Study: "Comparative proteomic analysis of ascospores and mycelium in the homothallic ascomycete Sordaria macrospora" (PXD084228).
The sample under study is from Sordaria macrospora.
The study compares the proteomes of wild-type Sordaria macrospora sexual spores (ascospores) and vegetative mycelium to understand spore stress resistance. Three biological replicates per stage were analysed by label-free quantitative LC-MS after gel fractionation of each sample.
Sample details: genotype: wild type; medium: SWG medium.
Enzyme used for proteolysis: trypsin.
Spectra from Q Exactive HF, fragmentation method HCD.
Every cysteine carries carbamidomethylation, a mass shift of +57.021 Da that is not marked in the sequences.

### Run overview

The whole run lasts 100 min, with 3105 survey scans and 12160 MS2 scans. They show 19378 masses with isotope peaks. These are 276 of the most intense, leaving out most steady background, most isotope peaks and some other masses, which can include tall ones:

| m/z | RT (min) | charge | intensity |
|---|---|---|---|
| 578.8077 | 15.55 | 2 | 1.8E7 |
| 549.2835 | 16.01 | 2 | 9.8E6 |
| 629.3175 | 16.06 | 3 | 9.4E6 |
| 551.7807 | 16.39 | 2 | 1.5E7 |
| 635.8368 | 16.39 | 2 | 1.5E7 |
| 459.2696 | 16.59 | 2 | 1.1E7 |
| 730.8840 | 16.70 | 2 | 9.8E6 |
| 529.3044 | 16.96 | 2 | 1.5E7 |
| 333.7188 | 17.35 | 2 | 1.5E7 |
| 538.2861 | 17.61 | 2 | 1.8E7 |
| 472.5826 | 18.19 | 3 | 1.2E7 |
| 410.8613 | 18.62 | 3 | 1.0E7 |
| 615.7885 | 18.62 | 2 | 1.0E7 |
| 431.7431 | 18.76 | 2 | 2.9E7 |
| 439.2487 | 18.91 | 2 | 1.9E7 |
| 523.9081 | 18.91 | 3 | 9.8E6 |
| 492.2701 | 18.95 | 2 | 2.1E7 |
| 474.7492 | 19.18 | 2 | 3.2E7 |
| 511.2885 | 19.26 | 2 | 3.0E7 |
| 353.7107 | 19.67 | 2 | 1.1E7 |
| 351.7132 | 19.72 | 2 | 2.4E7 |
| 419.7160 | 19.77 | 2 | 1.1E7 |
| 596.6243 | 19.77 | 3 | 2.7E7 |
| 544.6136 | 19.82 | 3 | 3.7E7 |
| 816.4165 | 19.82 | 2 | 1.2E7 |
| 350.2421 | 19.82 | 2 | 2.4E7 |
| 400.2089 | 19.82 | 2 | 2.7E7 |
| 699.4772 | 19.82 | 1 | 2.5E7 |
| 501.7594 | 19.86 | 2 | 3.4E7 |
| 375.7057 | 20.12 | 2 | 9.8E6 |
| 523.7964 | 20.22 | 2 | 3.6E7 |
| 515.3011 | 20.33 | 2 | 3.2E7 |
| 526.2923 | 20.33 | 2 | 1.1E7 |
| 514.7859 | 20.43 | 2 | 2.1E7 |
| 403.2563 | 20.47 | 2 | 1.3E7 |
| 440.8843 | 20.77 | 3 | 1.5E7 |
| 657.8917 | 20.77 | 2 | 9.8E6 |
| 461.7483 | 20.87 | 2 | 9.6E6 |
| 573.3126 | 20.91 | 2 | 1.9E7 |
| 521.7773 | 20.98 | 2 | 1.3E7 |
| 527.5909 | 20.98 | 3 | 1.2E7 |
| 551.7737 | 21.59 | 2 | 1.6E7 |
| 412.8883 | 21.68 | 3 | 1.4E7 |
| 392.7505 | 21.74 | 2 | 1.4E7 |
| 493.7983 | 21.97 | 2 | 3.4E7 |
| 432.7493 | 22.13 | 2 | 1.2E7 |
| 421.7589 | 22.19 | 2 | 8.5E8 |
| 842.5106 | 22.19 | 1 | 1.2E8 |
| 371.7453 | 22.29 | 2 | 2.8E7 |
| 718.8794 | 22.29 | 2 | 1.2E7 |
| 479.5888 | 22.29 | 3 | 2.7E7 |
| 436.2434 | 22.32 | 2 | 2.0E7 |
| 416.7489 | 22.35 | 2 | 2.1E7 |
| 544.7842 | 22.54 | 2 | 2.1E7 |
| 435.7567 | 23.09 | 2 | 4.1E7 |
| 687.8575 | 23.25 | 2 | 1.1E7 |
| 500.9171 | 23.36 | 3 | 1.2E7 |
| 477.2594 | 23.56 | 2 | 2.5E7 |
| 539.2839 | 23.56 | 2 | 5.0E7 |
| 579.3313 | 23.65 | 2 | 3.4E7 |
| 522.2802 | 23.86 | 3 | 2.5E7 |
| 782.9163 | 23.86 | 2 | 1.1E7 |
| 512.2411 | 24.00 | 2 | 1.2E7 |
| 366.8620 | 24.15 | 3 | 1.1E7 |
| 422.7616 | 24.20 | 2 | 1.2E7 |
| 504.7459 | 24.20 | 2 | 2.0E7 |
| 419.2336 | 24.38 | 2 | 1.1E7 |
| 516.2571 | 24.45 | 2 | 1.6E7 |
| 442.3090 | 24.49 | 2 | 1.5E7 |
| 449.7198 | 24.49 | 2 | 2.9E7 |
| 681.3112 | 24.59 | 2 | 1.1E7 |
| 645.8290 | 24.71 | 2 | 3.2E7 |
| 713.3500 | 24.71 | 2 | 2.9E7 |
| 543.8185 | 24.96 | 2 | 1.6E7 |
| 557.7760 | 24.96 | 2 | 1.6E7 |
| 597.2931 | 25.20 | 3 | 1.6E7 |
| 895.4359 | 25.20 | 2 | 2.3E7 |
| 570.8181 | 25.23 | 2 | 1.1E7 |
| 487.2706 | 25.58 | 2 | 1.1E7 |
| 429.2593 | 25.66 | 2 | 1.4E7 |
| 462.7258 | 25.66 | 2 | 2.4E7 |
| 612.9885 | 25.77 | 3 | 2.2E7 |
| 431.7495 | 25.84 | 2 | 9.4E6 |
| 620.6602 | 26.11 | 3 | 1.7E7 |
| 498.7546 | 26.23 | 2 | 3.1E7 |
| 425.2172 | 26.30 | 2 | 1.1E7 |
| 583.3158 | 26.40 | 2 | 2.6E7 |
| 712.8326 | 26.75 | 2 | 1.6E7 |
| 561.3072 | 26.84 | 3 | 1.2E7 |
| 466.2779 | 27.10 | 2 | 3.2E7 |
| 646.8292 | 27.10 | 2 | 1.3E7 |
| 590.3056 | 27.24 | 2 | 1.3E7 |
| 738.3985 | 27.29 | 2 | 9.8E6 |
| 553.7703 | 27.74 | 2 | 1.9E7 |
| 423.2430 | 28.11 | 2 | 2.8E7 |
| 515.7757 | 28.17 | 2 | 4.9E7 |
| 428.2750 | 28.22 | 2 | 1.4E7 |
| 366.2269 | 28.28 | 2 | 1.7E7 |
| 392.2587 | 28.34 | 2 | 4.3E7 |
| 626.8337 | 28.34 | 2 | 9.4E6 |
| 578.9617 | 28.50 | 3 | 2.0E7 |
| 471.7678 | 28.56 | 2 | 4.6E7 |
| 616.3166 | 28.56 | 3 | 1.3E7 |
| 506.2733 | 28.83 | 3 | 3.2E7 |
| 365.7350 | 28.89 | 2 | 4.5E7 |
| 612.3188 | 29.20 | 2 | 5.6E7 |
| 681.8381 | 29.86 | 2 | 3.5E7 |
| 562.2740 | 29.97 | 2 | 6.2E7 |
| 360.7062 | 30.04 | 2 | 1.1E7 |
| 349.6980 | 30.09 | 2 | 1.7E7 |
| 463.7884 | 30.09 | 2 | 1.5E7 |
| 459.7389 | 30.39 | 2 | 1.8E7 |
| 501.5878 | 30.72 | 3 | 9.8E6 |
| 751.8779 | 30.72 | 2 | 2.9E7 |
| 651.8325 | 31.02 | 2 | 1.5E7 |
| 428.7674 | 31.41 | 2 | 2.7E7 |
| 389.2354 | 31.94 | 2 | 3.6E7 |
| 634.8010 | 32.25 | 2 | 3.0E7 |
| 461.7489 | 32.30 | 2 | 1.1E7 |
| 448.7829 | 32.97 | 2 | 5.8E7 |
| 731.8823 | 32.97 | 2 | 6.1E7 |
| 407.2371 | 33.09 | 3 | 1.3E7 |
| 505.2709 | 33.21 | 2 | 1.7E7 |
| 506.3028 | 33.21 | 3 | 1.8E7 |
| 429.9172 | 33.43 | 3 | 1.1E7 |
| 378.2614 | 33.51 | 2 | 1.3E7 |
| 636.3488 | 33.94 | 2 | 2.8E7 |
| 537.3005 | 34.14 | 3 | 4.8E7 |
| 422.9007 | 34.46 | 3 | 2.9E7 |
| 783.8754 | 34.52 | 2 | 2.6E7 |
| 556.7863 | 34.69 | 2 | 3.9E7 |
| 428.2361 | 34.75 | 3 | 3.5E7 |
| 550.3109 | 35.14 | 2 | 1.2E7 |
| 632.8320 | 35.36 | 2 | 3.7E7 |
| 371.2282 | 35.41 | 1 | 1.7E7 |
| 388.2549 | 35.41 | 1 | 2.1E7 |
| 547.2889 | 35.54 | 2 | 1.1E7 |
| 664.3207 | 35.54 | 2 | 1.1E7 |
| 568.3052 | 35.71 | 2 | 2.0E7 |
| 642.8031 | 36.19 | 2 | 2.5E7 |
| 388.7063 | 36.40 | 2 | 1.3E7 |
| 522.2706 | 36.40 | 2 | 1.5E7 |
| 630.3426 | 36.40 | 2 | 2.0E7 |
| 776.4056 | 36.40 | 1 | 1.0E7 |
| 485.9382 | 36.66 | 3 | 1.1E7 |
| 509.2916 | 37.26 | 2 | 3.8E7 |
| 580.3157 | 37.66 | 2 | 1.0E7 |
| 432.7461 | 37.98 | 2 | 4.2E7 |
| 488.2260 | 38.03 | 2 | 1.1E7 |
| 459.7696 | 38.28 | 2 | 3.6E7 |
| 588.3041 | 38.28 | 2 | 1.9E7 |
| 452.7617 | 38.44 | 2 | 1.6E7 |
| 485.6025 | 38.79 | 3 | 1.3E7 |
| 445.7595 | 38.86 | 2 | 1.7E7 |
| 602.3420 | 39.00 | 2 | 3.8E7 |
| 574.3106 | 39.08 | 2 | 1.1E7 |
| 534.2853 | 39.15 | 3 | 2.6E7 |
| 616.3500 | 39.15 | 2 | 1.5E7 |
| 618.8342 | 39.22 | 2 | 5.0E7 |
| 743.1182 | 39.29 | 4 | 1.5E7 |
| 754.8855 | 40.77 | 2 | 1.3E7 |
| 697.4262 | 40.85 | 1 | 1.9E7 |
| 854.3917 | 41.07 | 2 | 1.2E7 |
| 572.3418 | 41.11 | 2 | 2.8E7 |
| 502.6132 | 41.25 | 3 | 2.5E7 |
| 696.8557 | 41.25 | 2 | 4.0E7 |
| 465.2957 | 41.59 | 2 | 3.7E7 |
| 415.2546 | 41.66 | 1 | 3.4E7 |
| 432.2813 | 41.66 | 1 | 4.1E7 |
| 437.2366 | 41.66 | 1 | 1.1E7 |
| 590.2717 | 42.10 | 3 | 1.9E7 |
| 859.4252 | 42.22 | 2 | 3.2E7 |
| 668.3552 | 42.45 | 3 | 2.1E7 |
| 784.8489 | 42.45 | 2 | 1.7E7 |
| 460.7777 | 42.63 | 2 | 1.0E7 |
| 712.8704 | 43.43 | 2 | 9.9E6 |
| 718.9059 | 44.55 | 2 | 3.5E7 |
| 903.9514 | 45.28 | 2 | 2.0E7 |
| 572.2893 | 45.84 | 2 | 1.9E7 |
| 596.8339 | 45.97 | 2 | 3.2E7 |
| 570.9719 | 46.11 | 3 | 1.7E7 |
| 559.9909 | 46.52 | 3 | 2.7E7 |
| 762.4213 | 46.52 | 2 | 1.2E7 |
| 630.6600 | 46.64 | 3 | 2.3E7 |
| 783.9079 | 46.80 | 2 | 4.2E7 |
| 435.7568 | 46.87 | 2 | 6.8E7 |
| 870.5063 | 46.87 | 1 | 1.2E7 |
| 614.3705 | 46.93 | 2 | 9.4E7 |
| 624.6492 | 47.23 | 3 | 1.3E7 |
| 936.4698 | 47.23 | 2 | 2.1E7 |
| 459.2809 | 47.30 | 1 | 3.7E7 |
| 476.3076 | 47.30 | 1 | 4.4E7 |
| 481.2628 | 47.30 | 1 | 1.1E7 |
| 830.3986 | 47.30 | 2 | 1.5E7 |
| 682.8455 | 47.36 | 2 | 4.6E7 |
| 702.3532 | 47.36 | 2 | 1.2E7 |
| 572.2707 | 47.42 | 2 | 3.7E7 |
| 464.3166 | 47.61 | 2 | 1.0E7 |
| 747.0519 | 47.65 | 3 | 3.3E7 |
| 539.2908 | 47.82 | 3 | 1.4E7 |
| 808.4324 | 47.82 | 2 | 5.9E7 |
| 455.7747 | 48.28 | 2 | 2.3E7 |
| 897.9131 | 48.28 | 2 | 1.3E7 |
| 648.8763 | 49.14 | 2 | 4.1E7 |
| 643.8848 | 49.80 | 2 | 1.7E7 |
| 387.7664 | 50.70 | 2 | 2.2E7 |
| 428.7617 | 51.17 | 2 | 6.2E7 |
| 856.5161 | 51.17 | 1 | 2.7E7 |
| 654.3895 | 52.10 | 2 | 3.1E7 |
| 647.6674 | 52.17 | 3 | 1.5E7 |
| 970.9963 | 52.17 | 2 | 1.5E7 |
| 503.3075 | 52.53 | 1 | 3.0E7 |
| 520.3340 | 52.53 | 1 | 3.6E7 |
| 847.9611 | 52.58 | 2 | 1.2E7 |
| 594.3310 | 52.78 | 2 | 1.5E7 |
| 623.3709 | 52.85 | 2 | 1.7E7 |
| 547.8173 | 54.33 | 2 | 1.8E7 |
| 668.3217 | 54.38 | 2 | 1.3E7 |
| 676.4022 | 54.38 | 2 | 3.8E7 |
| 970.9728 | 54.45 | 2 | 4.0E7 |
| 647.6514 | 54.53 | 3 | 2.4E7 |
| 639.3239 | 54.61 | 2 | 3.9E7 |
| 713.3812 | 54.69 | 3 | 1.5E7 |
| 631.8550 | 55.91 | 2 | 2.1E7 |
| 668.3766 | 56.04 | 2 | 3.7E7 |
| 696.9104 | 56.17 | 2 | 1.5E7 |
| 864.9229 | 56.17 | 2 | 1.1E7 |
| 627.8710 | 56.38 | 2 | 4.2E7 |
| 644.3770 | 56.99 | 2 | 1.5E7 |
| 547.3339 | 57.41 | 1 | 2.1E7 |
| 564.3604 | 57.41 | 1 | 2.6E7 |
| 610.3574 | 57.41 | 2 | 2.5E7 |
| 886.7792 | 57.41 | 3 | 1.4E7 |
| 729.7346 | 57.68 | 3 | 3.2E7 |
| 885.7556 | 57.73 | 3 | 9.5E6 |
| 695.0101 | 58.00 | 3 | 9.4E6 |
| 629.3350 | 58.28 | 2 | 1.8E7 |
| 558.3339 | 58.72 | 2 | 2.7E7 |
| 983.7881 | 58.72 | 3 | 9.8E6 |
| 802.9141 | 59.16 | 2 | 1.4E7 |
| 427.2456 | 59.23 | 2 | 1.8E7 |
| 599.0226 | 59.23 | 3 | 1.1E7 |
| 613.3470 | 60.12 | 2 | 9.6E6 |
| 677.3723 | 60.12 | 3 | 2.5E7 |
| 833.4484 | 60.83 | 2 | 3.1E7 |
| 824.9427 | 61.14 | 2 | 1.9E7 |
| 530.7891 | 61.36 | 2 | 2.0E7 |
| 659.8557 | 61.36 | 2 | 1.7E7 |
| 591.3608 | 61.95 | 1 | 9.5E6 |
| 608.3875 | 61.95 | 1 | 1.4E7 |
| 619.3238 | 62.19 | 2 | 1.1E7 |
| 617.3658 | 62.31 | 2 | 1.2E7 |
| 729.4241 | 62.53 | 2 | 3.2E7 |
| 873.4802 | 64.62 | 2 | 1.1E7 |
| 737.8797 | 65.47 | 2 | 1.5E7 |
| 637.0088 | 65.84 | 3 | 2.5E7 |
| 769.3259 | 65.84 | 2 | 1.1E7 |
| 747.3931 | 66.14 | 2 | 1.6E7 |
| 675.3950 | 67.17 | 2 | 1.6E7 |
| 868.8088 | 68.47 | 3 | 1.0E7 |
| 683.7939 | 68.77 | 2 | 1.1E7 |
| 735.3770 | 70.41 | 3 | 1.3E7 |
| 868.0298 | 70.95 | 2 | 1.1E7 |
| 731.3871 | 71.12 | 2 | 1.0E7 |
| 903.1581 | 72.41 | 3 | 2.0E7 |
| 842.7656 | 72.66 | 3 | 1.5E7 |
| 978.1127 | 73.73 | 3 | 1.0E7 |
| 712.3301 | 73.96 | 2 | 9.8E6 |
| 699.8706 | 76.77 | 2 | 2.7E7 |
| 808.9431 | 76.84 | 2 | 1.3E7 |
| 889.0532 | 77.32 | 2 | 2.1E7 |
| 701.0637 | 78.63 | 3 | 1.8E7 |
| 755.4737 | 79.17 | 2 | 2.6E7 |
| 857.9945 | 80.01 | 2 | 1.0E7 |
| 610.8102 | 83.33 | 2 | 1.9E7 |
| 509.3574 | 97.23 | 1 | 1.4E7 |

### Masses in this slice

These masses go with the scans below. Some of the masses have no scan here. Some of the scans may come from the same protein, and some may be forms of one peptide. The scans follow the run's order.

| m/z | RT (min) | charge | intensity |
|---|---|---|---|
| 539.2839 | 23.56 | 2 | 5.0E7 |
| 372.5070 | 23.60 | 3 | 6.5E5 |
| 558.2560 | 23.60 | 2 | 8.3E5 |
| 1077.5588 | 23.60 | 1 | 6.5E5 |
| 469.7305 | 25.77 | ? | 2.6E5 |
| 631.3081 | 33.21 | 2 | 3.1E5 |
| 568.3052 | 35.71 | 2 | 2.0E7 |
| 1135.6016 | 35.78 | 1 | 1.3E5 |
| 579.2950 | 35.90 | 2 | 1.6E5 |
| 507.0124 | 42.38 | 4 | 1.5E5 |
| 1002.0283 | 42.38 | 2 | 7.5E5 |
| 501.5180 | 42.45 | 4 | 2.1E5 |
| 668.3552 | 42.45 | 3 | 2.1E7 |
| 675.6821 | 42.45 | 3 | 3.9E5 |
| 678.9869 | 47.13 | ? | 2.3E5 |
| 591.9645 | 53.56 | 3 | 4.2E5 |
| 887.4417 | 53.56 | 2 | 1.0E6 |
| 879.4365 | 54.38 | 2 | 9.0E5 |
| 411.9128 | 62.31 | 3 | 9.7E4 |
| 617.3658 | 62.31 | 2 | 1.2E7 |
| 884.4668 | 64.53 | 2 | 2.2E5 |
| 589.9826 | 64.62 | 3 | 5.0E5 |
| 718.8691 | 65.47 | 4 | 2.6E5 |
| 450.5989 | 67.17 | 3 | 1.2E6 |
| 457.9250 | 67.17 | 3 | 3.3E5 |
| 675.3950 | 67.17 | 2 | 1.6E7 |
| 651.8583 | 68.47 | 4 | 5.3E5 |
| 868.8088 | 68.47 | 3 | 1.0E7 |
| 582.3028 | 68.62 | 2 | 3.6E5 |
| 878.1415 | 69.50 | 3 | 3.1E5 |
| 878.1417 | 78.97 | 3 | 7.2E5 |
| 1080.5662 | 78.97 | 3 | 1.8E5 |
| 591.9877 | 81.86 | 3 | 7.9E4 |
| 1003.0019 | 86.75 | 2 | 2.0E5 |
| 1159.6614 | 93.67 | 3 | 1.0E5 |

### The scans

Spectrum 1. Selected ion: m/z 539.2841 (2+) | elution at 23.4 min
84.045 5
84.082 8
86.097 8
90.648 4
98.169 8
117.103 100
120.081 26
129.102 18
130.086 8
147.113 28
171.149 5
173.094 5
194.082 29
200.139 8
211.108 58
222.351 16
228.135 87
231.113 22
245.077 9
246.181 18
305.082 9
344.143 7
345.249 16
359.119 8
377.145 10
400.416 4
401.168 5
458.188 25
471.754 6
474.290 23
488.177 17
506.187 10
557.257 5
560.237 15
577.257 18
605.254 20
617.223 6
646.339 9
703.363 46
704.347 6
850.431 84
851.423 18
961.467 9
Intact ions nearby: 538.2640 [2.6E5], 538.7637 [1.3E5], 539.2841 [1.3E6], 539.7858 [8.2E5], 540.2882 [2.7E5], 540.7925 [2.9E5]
ID: VQFGGDEVVK
P(correct): 99%
Interpreted peaks: y1 at 147.113; y2 at 246.181; y3 at 345.249; y4 at 474.290; y6 at 646.339; y7 at 703.363; y8 at 850.431; b2 at 228.135; y1-H2O at 129.102; y1-NH3 at 130.086; y9-NH3 at 961.467; b2-NH3 at 211.108; a2 at 200.139; internal DE at 245.077; internal DEV at 344.143; internal GGDE at 359.119; internal FGGD at 377.145; internal GDEV at 401.168; imm E-H2O at 84.045; imm K-NH3 at 84.082; imm F at 120.081

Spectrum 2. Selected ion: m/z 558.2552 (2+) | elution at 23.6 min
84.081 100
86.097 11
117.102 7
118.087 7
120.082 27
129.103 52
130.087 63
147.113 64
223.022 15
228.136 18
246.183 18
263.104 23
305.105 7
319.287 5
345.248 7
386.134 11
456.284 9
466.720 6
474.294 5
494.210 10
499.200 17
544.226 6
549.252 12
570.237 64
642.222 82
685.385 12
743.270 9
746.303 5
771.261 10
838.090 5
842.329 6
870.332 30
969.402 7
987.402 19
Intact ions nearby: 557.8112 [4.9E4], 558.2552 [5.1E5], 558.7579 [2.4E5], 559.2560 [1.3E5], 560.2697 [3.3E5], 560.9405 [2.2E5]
Relative to scan 1, this peptide measures about 37.94 Da heavier. The peaks in common include that scan's b2, y1, y2, y3 and y4.
ID: VQFGGDEVVK and a calcium ion in place of two protons (+37.947 Da), position not fixed by the fragments
P(correct): 90%
Interpreted peaks: y1 at 147.113; y2 at 246.183; y3 at 345.248; y4 at 474.294; b2 at 228.136; b6 at 642.222; b7 at 771.261; b8 at 870.332; b9 at 969.402; y1-H2O at 129.103; y1-NH3 at 130.087; y4-H2O at 456.284; a7 at 743.270; prec-H2O 2+ at 549.252; imm K-NH3 at 84.081; imm F at 120.082

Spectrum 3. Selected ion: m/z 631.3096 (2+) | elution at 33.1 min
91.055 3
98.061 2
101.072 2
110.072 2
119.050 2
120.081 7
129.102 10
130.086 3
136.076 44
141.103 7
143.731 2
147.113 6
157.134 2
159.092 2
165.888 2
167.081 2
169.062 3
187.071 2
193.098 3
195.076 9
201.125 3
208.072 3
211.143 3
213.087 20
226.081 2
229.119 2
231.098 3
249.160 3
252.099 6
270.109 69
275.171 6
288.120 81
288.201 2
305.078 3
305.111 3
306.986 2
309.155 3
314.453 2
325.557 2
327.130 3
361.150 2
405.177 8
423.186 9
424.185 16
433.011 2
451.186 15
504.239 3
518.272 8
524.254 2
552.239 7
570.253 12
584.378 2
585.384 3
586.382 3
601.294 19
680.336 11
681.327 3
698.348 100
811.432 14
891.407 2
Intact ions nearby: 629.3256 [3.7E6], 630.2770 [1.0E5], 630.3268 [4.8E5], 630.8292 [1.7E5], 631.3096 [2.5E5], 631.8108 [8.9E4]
ID: [Formyl]-TTGYLPPNDGAK
P(correct): 90%
Interpreted peaks: y1 at 147.113; y3 at 275.171; y5 at 504.239; y6 at 601.294; y7 at 698.348; y8 at 811.432; b2 at 231.098; b3 at 288.120; b4 at 451.186; y1-H2O at 129.102; y1-NH3 at 130.086; y2-NH3 at 201.125; y7-H2O at 680.336; y7-NH3 at 681.327; b2-H2O at 213.087; b3-H2O at 270.109; a4 at 423.186; internal LP at 211.143; internal PPN at 309.155; internal PND at 327.130; internal PPND at 424.185; internal PPNDGA at 552.239; imm Y at 136.076

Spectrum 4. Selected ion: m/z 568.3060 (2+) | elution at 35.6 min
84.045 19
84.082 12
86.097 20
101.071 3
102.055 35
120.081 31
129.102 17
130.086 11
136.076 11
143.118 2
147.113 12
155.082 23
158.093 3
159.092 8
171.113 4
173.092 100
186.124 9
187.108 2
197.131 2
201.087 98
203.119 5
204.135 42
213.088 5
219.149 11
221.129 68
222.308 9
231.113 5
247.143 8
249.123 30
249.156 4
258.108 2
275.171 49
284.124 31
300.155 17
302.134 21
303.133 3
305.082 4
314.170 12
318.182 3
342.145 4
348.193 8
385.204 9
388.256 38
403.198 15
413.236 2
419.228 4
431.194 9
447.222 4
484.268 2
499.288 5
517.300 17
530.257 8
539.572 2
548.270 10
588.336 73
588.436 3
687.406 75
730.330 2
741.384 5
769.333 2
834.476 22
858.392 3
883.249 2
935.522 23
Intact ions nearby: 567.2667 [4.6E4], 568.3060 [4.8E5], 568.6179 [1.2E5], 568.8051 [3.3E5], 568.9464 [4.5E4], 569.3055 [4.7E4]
ID: AETFVAEIAGK
P(correct): 99%
Interpreted peaks: y1 at 147.113; y2 at 204.135; y3 at 275.171; y4 at 388.256; y5 at 517.300; y6 at 588.336; y7 at 687.406; y8 at 834.476; y9 at 935.522; b2 at 201.087; b3 at 302.134; b5 at 548.270; y1-H2O at 129.102; y1-NH3 at 130.086; y2-H2O at 186.124; y2-NH3 at 187.108; y5-H2O at 499.288; b3-H2O at 284.124; b4-H2O at 431.194; b5-H2O at 530.257; a2 at 173.092; internal VA-CO at 143.118; internal VA at 171.113; internal FV-CO at 219.149; internal TF-CO at 221.129; internal TF-H2O at 231.113; internal FV at 247.143; internal TF at 249.123; internal VAE at 300.155; internal AEI at 314.170; internal FVA at 318.182; internal TFV at 348.193; internal TFVA at 419.228; internal FVAE at 447.222; imm E-H2O at 84.045; imm K-NH3 at 84.082; imm L/I at 86.097; imm E at 102.055; imm F at 120.081

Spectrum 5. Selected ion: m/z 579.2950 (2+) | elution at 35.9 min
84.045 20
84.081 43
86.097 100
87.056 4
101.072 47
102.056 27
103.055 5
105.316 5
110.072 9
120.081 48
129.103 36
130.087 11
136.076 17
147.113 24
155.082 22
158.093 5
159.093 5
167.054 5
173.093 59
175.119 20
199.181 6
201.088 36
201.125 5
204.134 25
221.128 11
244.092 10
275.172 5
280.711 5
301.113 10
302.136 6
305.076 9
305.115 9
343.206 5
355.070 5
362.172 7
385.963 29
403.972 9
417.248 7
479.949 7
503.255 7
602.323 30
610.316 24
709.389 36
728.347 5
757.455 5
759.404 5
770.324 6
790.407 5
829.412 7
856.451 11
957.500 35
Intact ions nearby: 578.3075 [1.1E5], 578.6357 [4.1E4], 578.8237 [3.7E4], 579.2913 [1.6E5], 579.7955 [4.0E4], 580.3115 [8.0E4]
Relative to scan 4, this peptide measures about 21.98 Da heavier. The peaks in common include scan 4's b2, b3, y1, y2 and y3. Moved by the same mass: that scan's y6 to 610.316, y7 to 709.389, y8 to 856.451, y9 to 957.500.
ID: AETFVAEIAGK with a sodium ion in place of a proton (+21.982 Da); the site is not settled
P(correct): 90%
Interpreted peaks: y1 at 147.113; y2 at 204.134; y3 at 275.172; y6 at 610.316; y7 at 709.389; y8 at 856.451; y9 at 957.500; b2 at 201.088; b3 at 302.136; b7 at 770.324; y1-H2O at 129.103; y1-NH3 at 130.087; a2 at 173.093; imm E-H2O at 84.045; imm K-NH3 at 84.081; imm L/I at 86.097; imm E at 102.056; imm F at 120.081

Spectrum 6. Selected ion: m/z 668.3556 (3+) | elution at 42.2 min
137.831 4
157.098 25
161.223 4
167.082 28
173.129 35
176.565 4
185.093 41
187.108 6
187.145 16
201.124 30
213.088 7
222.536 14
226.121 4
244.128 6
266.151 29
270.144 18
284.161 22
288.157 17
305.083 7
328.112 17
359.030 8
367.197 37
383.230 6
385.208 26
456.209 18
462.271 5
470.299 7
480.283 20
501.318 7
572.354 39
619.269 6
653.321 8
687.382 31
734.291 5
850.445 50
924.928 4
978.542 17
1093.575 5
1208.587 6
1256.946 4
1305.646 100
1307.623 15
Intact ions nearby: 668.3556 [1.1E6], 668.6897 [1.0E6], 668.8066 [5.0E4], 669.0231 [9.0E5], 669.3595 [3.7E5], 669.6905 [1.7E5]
ID: VTPSVTIPDDKYDALVNR
P(correct): 99%
Interpreted peaks: y4 at 501.318; y5 at 572.354; y6 at 687.382; y7 at 850.445; y8 at 978.542; y9 at 1093.575; y10 at 1208.587; y11 at 1305.646; y11 2+ at 653.321; b2 at 201.124; b4 at 385.208; b4-H2O at 367.197; a2 at 173.129; internal PS-CO at 157.098; internal PS-H2O at 167.082; internal PS at 185.093; internal SV at 187.108; internal PD at 213.088; internal DK at 244.128; internal PSV-H2O at 266.151; internal SVT-H2O at 270.144; internal PSV at 284.161; internal SVT at 288.157; internal PDD at 328.112; internal PDDK at 456.209

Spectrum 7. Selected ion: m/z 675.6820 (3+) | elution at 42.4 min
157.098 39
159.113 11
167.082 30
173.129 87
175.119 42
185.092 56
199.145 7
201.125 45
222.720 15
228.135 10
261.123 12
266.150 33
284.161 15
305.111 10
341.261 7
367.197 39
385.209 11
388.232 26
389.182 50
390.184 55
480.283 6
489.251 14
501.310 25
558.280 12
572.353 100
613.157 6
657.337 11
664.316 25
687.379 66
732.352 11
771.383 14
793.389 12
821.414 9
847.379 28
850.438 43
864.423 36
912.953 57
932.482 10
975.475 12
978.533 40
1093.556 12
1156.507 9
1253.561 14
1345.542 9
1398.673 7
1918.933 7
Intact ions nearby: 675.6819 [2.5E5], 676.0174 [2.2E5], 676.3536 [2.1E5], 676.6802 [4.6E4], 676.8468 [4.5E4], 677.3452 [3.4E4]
Relative to scan 6, the neutral mass is about 21.98 Da heavier. The peaks in common include scan 6's b2, b4, y4, y5, y6, y7, y8 and y9. Shifted by that mass, divided by the ion's charge: that scan's y11 2+ to 664.316.
ID: VTPSVTIPDDKYDALVNR plus a sodium ion in place of a proton (+21.982 Da), site not determined
P(correct): 90%
Interpreted peaks: y1 at 175.119; y3 at 388.232; y4 at 501.310; y5 at 572.353; y6 at 687.379; y7 at 850.438; y8 at 978.533; y9 at 1093.556; y11 2+ at 664.316; y13 2+ at 771.383; y15 2+ at 864.423; y16 2+ at 912.953; b2 at 201.125; b4 at 385.209; b9 at 932.482; b4-H2O at 367.197; a2 at 173.129; internal PS-CO at 157.098; internal PS-H2O at 167.082; internal PS at 185.092; internal PSV-H2O at 266.150; internal PSV at 284.161

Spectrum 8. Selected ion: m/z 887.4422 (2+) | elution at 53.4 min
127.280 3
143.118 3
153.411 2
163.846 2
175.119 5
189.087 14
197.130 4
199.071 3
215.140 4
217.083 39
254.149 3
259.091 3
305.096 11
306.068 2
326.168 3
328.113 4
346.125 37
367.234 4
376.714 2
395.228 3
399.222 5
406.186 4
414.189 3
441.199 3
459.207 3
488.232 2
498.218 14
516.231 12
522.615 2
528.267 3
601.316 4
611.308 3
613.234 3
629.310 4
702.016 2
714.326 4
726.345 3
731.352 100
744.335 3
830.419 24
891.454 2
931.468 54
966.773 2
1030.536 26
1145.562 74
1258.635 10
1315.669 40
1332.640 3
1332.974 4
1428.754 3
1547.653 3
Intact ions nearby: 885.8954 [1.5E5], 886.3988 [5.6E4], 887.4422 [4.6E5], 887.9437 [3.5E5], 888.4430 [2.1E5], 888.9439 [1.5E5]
ID: SEELGIDVTVPVECAR
P(correct): 99%
Interpreted peaks: y1 at 175.119; y3 at 406.186; y6 at 731.352; y7 at 830.419; y8 at 931.468; y9 at 1030.536; y10 at 1145.562; y12 at 1315.669; y13 at 1428.754; b2 at 217.083; b3 at 346.125; b4 at 459.207; b5 at 516.231; b6 at 629.310; b7 at 744.335; y6-NH3 at 714.326; b2-H2O at 199.071; b3-H2O at 328.113; b4-H2O at 441.199; b5-H2O at 498.218; b6-H2O at 611.308; a2 at 189.087; a5 at 488.232; a6 at 601.316; internal VP at 197.130; internal EE at 259.091; internal LGID at 399.222

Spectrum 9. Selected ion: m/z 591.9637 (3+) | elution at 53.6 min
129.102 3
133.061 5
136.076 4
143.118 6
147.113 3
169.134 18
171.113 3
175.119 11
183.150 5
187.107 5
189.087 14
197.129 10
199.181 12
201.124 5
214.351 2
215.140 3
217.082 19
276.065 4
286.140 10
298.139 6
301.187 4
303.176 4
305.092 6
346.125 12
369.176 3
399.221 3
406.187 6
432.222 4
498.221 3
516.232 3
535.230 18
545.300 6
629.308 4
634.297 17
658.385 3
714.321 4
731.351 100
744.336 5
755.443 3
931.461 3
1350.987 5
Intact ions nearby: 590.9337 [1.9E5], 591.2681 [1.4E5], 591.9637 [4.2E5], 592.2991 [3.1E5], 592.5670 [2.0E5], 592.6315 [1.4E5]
The same neutral mass as scan 8, at another charge and at about the same time. The peaks in common include that scan's b3, b5, b6, b7, y1, y3, y6 and y8.
ID: SEELGIDVTVPVECAR
P(correct): 99%
Interpreted peaks: y1 at 175.119; y3 at 406.187; y4 at 535.230; y5 at 634.297; y6 at 731.351; y8 at 931.461; b2 at 217.082; b3 at 346.125; b5 at 516.232; b6 at 629.308; b7 at 744.336; y6-NH3 at 714.321; b5-H2O at 498.221; a2 at 189.087; internal LG-CO at 143.118; internal VP-CO at 169.134; internal LG at 171.113; internal VP at 197.129; internal VT at 201.124; internal GID at 286.140; internal LGID at 399.221

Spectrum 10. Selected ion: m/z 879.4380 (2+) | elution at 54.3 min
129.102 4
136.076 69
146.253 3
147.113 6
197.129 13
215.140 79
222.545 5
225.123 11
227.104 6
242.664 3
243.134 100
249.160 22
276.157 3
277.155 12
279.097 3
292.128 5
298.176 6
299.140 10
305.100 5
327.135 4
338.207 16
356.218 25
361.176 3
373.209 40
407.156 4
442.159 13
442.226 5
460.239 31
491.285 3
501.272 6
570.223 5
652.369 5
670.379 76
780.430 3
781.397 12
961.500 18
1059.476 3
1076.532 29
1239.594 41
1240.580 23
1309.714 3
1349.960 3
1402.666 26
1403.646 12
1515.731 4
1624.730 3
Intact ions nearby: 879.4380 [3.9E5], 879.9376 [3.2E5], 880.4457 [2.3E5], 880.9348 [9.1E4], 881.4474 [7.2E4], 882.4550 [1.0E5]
ID: ELLYYDYQPLSPEK
P(correct): 99%
Interpreted peaks: y1 at 147.113; y2 at 276.157; y3 at 373.209; y4 at 460.239; y6 at 670.379; y8 at 961.500; y9 at 1076.532; y10 at 1239.594; y11 at 1402.666; y12 at 1515.731; b2 at 243.134; b3 at 356.218; y1-H2O at 129.102; y4-H2O at 442.226; y6-H2O at 652.369; y7-H2O at 780.430; b2-H2O at 225.123; b3-H2O at 338.207; b4-H2O at 501.272; a2 at 215.140; internal PE at 227.104; internal LY-CO at 249.160; internal LY at 277.155; internal YD at 279.097; internal YQ at 292.128; internal PLS at 298.176; internal YY-CO at 299.140; internal YY at 327.135; internal DYQ at 407.156; internal YYD at 442.159; internal YDYQ at 570.223; imm Y at 136.076

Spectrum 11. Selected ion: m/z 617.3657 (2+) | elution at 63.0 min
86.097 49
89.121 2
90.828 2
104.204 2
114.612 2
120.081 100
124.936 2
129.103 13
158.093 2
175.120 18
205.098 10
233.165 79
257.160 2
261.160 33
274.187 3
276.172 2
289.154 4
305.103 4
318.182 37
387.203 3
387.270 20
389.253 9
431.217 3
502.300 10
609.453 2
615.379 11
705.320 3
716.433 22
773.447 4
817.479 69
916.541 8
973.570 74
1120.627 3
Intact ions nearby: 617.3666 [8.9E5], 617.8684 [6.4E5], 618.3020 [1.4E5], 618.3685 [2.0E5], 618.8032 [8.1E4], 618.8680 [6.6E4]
ID: LFGVTTLDIVR
P(correct): 99%
Interpreted peaks: y1 at 175.120; y2 at 274.187; y3 at 387.270; y4 at 502.300; y5 at 615.379; y6 at 716.433; y7 at 817.479; y8 at 916.541; y9 at 973.570; y10 at 1120.627; b2 at 261.160; b3 at 318.182; y1-NH3 at 158.093; y2-NH3 at 257.160; a2 at 233.165; internal FG at 205.098; internal TTLD at 431.217; imm L/I at 86.097; imm F at 120.081

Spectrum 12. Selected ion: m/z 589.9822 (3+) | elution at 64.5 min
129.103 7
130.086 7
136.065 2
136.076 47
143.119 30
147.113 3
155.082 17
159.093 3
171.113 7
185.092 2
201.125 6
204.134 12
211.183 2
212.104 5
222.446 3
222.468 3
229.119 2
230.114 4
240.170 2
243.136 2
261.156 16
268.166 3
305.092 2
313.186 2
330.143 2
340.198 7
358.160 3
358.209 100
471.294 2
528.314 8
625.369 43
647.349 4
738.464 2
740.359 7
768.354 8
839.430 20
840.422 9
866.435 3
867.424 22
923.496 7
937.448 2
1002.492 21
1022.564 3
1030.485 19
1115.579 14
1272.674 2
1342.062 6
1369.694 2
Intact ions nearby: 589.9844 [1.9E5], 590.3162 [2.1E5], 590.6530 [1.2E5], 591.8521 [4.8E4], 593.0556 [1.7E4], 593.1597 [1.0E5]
ID: none found

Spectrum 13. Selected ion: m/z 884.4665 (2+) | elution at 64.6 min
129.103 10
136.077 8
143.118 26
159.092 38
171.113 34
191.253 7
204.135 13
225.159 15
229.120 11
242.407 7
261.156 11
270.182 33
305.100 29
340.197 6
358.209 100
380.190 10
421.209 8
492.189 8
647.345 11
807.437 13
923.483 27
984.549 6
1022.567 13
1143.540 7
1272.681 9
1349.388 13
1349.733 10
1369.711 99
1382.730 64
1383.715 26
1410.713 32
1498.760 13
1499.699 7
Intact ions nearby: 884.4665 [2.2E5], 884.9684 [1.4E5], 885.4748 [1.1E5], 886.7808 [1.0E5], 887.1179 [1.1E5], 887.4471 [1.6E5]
ID: no peptide assigned

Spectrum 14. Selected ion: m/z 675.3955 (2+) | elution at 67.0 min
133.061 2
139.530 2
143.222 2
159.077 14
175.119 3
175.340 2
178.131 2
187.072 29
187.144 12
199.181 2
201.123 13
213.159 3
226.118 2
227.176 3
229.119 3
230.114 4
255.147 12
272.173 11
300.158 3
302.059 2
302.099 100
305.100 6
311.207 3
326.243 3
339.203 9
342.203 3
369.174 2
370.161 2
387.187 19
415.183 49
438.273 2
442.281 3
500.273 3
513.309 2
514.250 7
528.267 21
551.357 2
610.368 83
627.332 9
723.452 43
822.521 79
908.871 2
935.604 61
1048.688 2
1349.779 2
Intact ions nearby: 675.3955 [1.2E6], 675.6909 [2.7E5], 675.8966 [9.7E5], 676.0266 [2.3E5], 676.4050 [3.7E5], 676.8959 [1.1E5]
ID: DADIIVIPAGIPR
P(correct): 99%
Interpreted peaks: y1 at 175.119; y2 at 272.173; y4 at 442.281; y6 at 610.368; y7 at 723.452; y8 at 822.521; y9 at 935.604; y10 at 1048.688; b2 at 187.072; b3 at 302.099; b4 at 415.183; b5 at 528.267; b6 at 627.332; y2-NH3 at 255.147; a2 at 159.077; a4 at 387.187; a5 at 500.273; prec at 1349.779; internal II-CO at 199.181; internal DI-CO at 201.123; internal IV at 213.159; internal PAG at 226.118; internal II at 227.176; internal DI at 229.119; internal ADI at 300.158; internal IIV at 326.243; internal IPAG at 339.203; internal DII at 342.203

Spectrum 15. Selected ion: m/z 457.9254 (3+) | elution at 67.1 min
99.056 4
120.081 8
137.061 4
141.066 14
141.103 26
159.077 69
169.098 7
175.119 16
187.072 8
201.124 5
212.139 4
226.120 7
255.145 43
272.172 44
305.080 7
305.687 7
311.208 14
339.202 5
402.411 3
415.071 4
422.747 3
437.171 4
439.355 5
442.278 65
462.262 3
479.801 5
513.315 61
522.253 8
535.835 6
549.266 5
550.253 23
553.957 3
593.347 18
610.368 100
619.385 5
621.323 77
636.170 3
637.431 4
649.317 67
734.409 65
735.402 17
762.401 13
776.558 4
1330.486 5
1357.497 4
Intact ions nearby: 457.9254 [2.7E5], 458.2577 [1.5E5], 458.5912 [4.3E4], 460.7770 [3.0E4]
Compared with scan 14, the neutral mass is about 21.98 Da heavier. The peaks in common include scan 14's b2, y1, y2, y4 and y6. Moved by the same mass: scan 14's b5 to 550.253, b6 to 649.317.
ID: DADIIVIPAGIPR and a sodium ion in place of a proton (+21.982 Da), position not fixed by the fragments
P(correct): 90%
Interpreted peaks: y1 at 175.119; y2 at 272.172; y4 at 442.278; y5 at 513.315; y6 at 610.368; y6 2+ at 305.687; y11 2+ at 593.347; b2 at 187.072; b5 at 550.253; b6 at 649.317; b7 at 762.401; y2-NH3 at 255.145; a2 at 159.077; a5 at 522.253; a6 at 621.323; a7 at 734.409; internal PA-CO at 141.103; internal PA at 169.098; internal PAG at 226.120; internal IPAG at 339.202

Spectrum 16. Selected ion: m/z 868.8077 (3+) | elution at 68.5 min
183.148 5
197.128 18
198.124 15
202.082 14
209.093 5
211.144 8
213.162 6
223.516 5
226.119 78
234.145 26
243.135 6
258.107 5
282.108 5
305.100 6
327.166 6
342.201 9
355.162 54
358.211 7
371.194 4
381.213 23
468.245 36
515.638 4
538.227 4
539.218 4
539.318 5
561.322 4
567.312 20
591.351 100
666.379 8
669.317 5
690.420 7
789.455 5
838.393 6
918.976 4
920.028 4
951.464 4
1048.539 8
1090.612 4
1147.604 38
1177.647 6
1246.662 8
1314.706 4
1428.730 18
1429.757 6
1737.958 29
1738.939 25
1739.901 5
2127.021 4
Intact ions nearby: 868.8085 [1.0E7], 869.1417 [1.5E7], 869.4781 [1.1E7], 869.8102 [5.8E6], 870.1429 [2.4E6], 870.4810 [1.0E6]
ID: SNPQELVVPVIGGHSGETIVPLFSK
P(correct): 90%
Interpreted peaks: y2 at 234.145; y3 at 381.213; y5 at 591.351; y6 at 690.420; y10 at 1090.612; y11 at 1177.647; y12 at 1314.706; y17 at 1737.958; b2 at 202.082; b6 at 669.317; b3-NH3 at 282.108; b5-H2O at 538.227; internal ELV at 342.201; internal PQE at 355.162; internal PLF at 358.211; internal QEL at 371.194; internal PQEL at 468.245; internal PQELV at 567.312; internal PQELVV at 666.379

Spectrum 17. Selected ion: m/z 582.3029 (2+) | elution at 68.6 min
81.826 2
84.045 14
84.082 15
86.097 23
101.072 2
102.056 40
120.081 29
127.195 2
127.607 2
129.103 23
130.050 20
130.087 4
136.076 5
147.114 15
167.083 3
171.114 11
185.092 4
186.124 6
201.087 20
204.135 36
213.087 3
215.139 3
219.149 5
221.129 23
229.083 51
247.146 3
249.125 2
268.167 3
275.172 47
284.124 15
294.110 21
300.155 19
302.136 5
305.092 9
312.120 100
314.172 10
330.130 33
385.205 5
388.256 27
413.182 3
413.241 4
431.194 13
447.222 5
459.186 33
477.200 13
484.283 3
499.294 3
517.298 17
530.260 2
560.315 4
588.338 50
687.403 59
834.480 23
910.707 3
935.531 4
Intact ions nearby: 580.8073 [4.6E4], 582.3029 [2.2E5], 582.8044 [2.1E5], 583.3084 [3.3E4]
Relative to scan 4, the neutral mass is about 27.99 Da heavier. Shared peaks include that scan's y2, y3, y4, y5, y6, y7, y8 and y9. Shifted by that mass: scan 4's b2 to 229.083, b3 to 330.130.
ID: [Formyl]-AETFVAEIAGK
P(correct): 90%
Interpreted peaks: y1 at 147.114; y2 at 204.135; y3 at 275.172; y4 at 388.256; y5 at 517.298; y6 at 588.338; y7 at 687.403; y8 at 834.480; y9 at 935.531; b2 at 229.083; b3 at 330.130; b4 at 477.200; y1-H2O at 129.103; y1-NH3 at 130.087; y2-H2O at 186.124; y5-H2O at 499.294; b3-H2O at 312.120; b4-H2O at 459.186; a2 at 201.087; a3 at 302.136; internal VA at 171.114; internal FV-CO at 219.149; internal TF-CO at 221.129; internal FV at 247.146; internal TF at 249.125; internal VAE at 300.155; internal AEI at 314.172; internal VAEI at 413.241; internal FVAE at 447.222; imm E-H2O at 84.045; imm K-NH3 at 84.082; imm L/I at 86.097; imm E at 102.056; imm F at 120.081

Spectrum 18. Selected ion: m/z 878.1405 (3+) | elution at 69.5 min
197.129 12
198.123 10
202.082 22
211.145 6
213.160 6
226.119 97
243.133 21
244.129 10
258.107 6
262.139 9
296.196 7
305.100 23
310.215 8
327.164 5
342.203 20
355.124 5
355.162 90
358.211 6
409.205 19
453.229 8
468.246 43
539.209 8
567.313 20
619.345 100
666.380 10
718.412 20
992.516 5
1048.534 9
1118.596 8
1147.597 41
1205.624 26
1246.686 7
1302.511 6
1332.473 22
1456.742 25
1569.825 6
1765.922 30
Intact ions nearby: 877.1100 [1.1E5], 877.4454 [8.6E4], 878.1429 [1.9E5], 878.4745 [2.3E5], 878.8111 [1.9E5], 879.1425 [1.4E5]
ID: SNPQELVVPVIGGHSGETIVPLFS[Formyl]K
P(correct): 40%
Interpreted peaks: y2 at 262.139; y3 at 409.205; y5 at 619.345; y6 at 718.412; y10 at 1118.596; y11 at 1205.624; y14 at 1456.742; y15 at 1569.825; y17 at 1765.922; b2 at 202.082; y2-H2O at 244.129; b5-NH3 at 539.209; internal VVP at 296.196; internal ELV at 342.203; internal PQE at 355.162; internal PLF at 358.211; internal PQEL at 468.246; internal PQELV at 567.313; internal PQELVV at 666.380

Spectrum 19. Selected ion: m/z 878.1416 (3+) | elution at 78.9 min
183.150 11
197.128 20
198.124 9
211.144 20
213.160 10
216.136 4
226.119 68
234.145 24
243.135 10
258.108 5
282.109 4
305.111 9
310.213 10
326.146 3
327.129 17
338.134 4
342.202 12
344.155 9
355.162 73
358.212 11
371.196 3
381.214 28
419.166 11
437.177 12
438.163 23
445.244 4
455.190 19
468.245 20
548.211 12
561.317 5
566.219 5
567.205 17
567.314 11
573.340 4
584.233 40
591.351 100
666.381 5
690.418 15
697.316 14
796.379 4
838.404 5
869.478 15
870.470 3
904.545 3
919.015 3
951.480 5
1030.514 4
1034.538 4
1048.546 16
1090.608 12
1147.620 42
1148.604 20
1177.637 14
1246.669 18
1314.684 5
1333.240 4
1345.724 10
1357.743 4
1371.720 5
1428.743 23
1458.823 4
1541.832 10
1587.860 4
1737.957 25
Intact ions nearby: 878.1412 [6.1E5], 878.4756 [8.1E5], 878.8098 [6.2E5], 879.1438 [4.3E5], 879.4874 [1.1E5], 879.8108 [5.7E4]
Relative to scan 16, the neutral mass is about 28.00 Da heavier. Shared peaks include that scan's y2, y3, y5, y6, y10, y11, y12 and y17. Moved by the same mass: scan 16's b6 to 697.316.
ID: [Formyl]-SNPQELVVPVIGGHSGETIVPLFSK
P(correct): 85%
Other possibilities: S[Formyl]NPQELVVPVIGGHSGETIVPLFSK (5%)
Localization is not certain.
Interpreted peaks under the best match: y2 at 234.145; y3 at 381.214; y5 at 591.351; y6 at 690.418; y8 at 904.545; y10 at 1090.608; y11 at 1177.637; y12 at 1314.684; y13 at 1371.720; y14 at 1428.743; y15 at 1541.832; y17 at 1737.957; y17 2+ at 869.478; y18 2+ at 919.015; b3 at 327.129; b4 at 455.190; b5 at 584.233; b6 at 697.316; b7 at 796.379; y2-H2O at 216.136; y5-H2O at 573.340; b4-H2O at 437.177; b4-NH3 at 438.163; b5-H2O at 566.219; b5-NH3 at 567.205; internal PL-CO at 183.150; internal VP at 197.128; internal PQ-CO at 198.124; internal PL at 211.144; internal LV at 213.160; internal PQ at 226.119; internal EL at 243.135; internal QE at 258.108; internal PVI at 310.213; internal ELV at 342.202; internal PQE at 355.162; internal PLF at 358.212; internal PLFS at 445.244; internal PQEL at 468.245; internal PVIGGH at 561.317; internal PQELV at 567.314; internal PQELVV at 666.381

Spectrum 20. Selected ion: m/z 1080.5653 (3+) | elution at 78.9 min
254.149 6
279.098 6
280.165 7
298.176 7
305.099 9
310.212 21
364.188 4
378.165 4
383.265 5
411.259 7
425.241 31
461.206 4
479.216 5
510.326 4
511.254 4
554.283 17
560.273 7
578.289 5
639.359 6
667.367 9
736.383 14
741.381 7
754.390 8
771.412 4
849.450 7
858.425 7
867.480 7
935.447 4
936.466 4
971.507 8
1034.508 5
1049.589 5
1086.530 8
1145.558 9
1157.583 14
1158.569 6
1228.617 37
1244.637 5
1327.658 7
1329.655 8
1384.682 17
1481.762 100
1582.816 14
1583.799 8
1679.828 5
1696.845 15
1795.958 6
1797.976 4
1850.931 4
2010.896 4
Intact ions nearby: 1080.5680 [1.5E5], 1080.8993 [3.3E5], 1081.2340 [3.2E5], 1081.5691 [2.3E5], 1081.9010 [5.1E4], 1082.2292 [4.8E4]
ID: LSPLVDELSLYDVVNTPGVAADLSHIS[Formyl]STAK
P(correct): 25%
Other possibilities: LSPLVDELSLYDVVNTPGVAADLSHISS[Formyl]TAK (25%); LSPLVDELSLYDVVNTPGVAADLS[Formyl]HISSTAK (25%); LSPLVDELSLYDVVNTPGVAADLSHISST[Formyl]AK (10%)
Localization is not certain.
Interpreted peaks under the best match: y7 at 771.412; y8 at 858.425; y9 at 971.507; y10 at 1086.530; y11 at 1157.583; y12 at 1228.617; y14 at 1384.682; y15 at 1481.762; y15 2+ at 741.381; y16 at 1582.816; y17 at 1696.845; b3 at 298.176; b4 at 411.259; b5 at 510.326; b7 at 754.390; b8 at 867.480; y17-NH3 at 1679.828; b3-H2O at 280.165; b7-H2O at 736.383; b10-H2O at 1049.589; b12-H2O at 1327.658; a4 at 383.265; internal PGV at 254.149; internal YD at 279.098; internal PLV at 310.212; internal SLY at 364.188; internal YDV at 378.165; internal PLVD at 425.241; internal PLVDE at 554.283; internal PLVDEL at 667.367

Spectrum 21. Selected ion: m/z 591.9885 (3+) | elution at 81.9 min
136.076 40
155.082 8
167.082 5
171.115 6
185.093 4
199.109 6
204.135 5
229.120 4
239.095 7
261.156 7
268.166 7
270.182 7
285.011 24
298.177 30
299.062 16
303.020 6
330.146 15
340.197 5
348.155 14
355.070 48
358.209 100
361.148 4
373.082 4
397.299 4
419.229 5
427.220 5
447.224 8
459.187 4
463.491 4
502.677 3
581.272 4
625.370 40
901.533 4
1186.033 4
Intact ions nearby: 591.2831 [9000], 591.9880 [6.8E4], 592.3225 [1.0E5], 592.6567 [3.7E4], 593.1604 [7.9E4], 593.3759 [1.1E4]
ID: [Formyl]-GLVEPSYVYLPGIPGGK
P(correct): 40%
Interpreted peaks: y2 at 204.135; y3 at 261.156; y4 at 358.209; y7 at 625.370; b2 at 199.109; b3 at 298.177; b4 at 427.220; y4-H2O at 340.197; a2 at 171.115; a3 at 270.182; internal PG at 155.082; internal PS-H2O at 167.082; internal PS at 185.093; internal VE at 229.120; internal LPG at 268.166; internal PSY-H2O at 330.146; internal PSY at 348.155; internal PSYV at 447.224; imm Y at 136.076

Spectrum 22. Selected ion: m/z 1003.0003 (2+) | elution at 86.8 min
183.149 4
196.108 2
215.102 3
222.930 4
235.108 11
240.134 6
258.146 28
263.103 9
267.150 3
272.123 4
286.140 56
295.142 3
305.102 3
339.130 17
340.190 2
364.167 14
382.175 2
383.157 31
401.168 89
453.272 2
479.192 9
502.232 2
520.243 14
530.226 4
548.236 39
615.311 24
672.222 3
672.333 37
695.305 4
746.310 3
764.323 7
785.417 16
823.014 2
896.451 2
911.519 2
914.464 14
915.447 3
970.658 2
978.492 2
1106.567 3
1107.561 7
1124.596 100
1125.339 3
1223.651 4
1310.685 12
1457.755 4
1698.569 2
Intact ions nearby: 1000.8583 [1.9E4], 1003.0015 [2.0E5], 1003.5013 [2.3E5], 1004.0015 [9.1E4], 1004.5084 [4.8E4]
ID: [Formyl]-TGVDFFSVPIELGPNGAEK
P(correct): 90%
Interpreted peaks: y6 at 615.311; y7 at 672.333; y8 at 785.417; y9 at 914.464; y11 at 1124.596; y14 at 1457.755; b3 at 286.140; b4 at 401.168; b5 at 548.236; b6 at 695.305; y9-H2O at 896.451; y11-NH3 at 1107.561; b4-H2O at 383.157; b5-H2O at 530.226; b7-H2O at 764.323; a3 at 258.146; a5 at 520.243; internal VD at 215.102; internal FS at 235.108; internal DF at 263.103; internal FF-CO at 267.150; internal GVD at 272.123; internal FF at 295.142; internal PIE at 340.190; internal FFS-H2O at 364.167; internal FFS at 382.175; internal PIEL at 453.272

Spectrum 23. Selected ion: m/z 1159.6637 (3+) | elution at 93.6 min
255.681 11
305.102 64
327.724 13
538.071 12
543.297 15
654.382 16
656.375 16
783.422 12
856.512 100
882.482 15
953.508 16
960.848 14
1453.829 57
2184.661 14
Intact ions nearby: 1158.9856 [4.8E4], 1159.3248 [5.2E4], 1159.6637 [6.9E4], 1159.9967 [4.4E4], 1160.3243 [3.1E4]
ID: GLIEVAAEVAPNAFILVISNPVNSTVPISAEVLK selected as M+2
P(correct): 55%
Interpreted peaks: y8 at 856.512; y14 at 1453.829; b7 at 654.382; b8 at 783.422; b9 at 882.482; internal PNAFIL at 656.375

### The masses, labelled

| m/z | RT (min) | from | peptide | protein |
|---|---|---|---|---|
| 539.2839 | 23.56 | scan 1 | VQFGGDEVVK | Malate dehydrogenase (A0A8S8ZPP0) |
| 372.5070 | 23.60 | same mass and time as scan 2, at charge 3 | VQFGGDEVVK with a calcium ion in place of two protons (+37.947 Da) (unlocalised) | Malate dehydrogenase (A0A8S8ZPP0) |
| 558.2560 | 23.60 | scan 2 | VQFGGDEVVK plus a calcium ion in place of two protons (+37.947 Da), site not determined | Malate dehydrogenase (A0A8S8ZPP0) |
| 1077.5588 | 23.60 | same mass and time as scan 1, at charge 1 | VQFGGDEVVK | Malate dehydrogenase (A0A8S8ZPP0) |
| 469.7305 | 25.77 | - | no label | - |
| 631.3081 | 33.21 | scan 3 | [Formyl]-TTGYLPPNDGAK | Malate dehydrogenase (A0A8S8ZPP0) |
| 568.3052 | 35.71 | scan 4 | AETFVAEIAGK | Malate dehydrogenase (A0A8S8ZPP0) |
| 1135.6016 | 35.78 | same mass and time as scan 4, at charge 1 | AETFVAEIAGK | Malate dehydrogenase (A0A8S8ZPP0) |
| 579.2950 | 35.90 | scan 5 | AETFVAEIAGK, carrying a sodium ion in place of a proton (+21.982 Da) at an undetermined site | Malate dehydrogenase (A0A8S8ZPP0) |
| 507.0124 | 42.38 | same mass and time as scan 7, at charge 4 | VTPSVTIPDDKYDALVNR with a sodium ion in place of a proton (+21.982 Da); the site is not settled | Malate dehydrogenase (A0A8S8ZPP0) |
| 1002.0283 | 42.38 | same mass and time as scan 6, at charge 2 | VTPSVTIPDDKYDALVNR | Malate dehydrogenase (A0A8S8ZPP0) |
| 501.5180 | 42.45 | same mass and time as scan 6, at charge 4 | VTPSVTIPDDKYDALVNR | Malate dehydrogenase (A0A8S8ZPP0) |
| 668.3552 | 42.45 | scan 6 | VTPSVTIPDDKYDALVNR | Malate dehydrogenase (A0A8S8ZPP0) |
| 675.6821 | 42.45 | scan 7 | VTPSVTIPDDKYDALVNR with a sodium ion in place of a proton (+21.982 Da) (unlocalised) | Malate dehydrogenase (A0A8S8ZPP0) |
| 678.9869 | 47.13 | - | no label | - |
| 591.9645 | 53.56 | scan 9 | SEELGIDVTVPVECAR | peptidylprolyl isomerase (A0A8S8ZNB5) |
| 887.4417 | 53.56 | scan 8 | SEELGIDVTVPVECAR | peptidylprolyl isomerase (A0A8S8ZNB5) |
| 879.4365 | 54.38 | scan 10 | ELLYYDYQPLSPEK | Formate dehydrogenase (A0A8S9A2M9) |
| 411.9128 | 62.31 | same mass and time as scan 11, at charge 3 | LFGVTTLDIVR | Malate dehydrogenase (A0A8S8ZPP0) |
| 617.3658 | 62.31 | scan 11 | LFGVTTLDIVR | Malate dehydrogenase (A0A8S8ZPP0) |
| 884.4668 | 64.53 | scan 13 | no label | - |
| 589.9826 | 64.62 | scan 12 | no label | - |
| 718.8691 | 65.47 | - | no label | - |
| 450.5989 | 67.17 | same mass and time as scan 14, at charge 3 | DADIIVIPAGIPR | Malate dehydrogenase (A0A8S8ZPP0) |
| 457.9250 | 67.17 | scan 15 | DADIIVIPAGIPR + a sodium ion in place of a proton (+21.982 Da) (site open) | Malate dehydrogenase (A0A8S8ZPP0) |
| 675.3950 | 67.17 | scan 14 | DADIIVIPAGIPR | Malate dehydrogenase (A0A8S8ZPP0) |
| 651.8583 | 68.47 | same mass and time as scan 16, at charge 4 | SNPQELVVPVIGGHSGETIVPLFSK | Malate dehydrogenase (A0A8S8ZPP0) |
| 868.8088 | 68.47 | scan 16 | SNPQELVVPVIGGHSGETIVPLFSK | Malate dehydrogenase (A0A8S8ZPP0) |
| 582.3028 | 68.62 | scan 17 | [Formyl]-AETFVAEIAGK | Malate dehydrogenase (A0A8S8ZPP0) |
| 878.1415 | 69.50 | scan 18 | SNPQELVVPVIGGHSGETIVPLFS[Formyl]K (only a guess) | Malate dehydrogenase (A0A8S8ZPP0), if the peptide is right |
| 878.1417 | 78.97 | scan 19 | [Formyl]-SNPQELVVPVIGGHSGETIVPLFSK (site uncertain) | Malate dehydrogenase (A0A8S8ZPP0) |
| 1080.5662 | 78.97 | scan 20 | LSPLVDELSLYDVVNTPGVAADLSHIS[Formyl]STAK (site uncertain) | Malate dehydrogenase (A0A8S8ZPP0) |
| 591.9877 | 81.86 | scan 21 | [Formyl]-GLVEPSYVYLPGIPGGK (only a guess) | Malate dehydrogenase (A0A8S8ZPP0), if the peptide is right |
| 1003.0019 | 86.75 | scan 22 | [Formyl]-TGVDFFSVPIELGPNGAEK | Malate dehydrogenase (A0A8S8ZPP0) |
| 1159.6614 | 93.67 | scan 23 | GLIEVAAEVAPNAFILVISNPVNSTVPISAEVLK selected as M+2 (uncertain) | Malate dehydrogenase (A0A8S8ZPP0), if the peptide is right |

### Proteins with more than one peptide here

- Scans 1, 2, 3, 4, 5, 6, 7, 11, 14, 15, 16, 17, 19, 20 and 22: 9 peptides of Malate dehydrogenase (SMACR_07106, A0A8S8ZPP0). These scans cover residues 23-65, 70-82, 144-218 and 272-290 of its 331 residues. Scans 18, 21 and 23 may belong here too.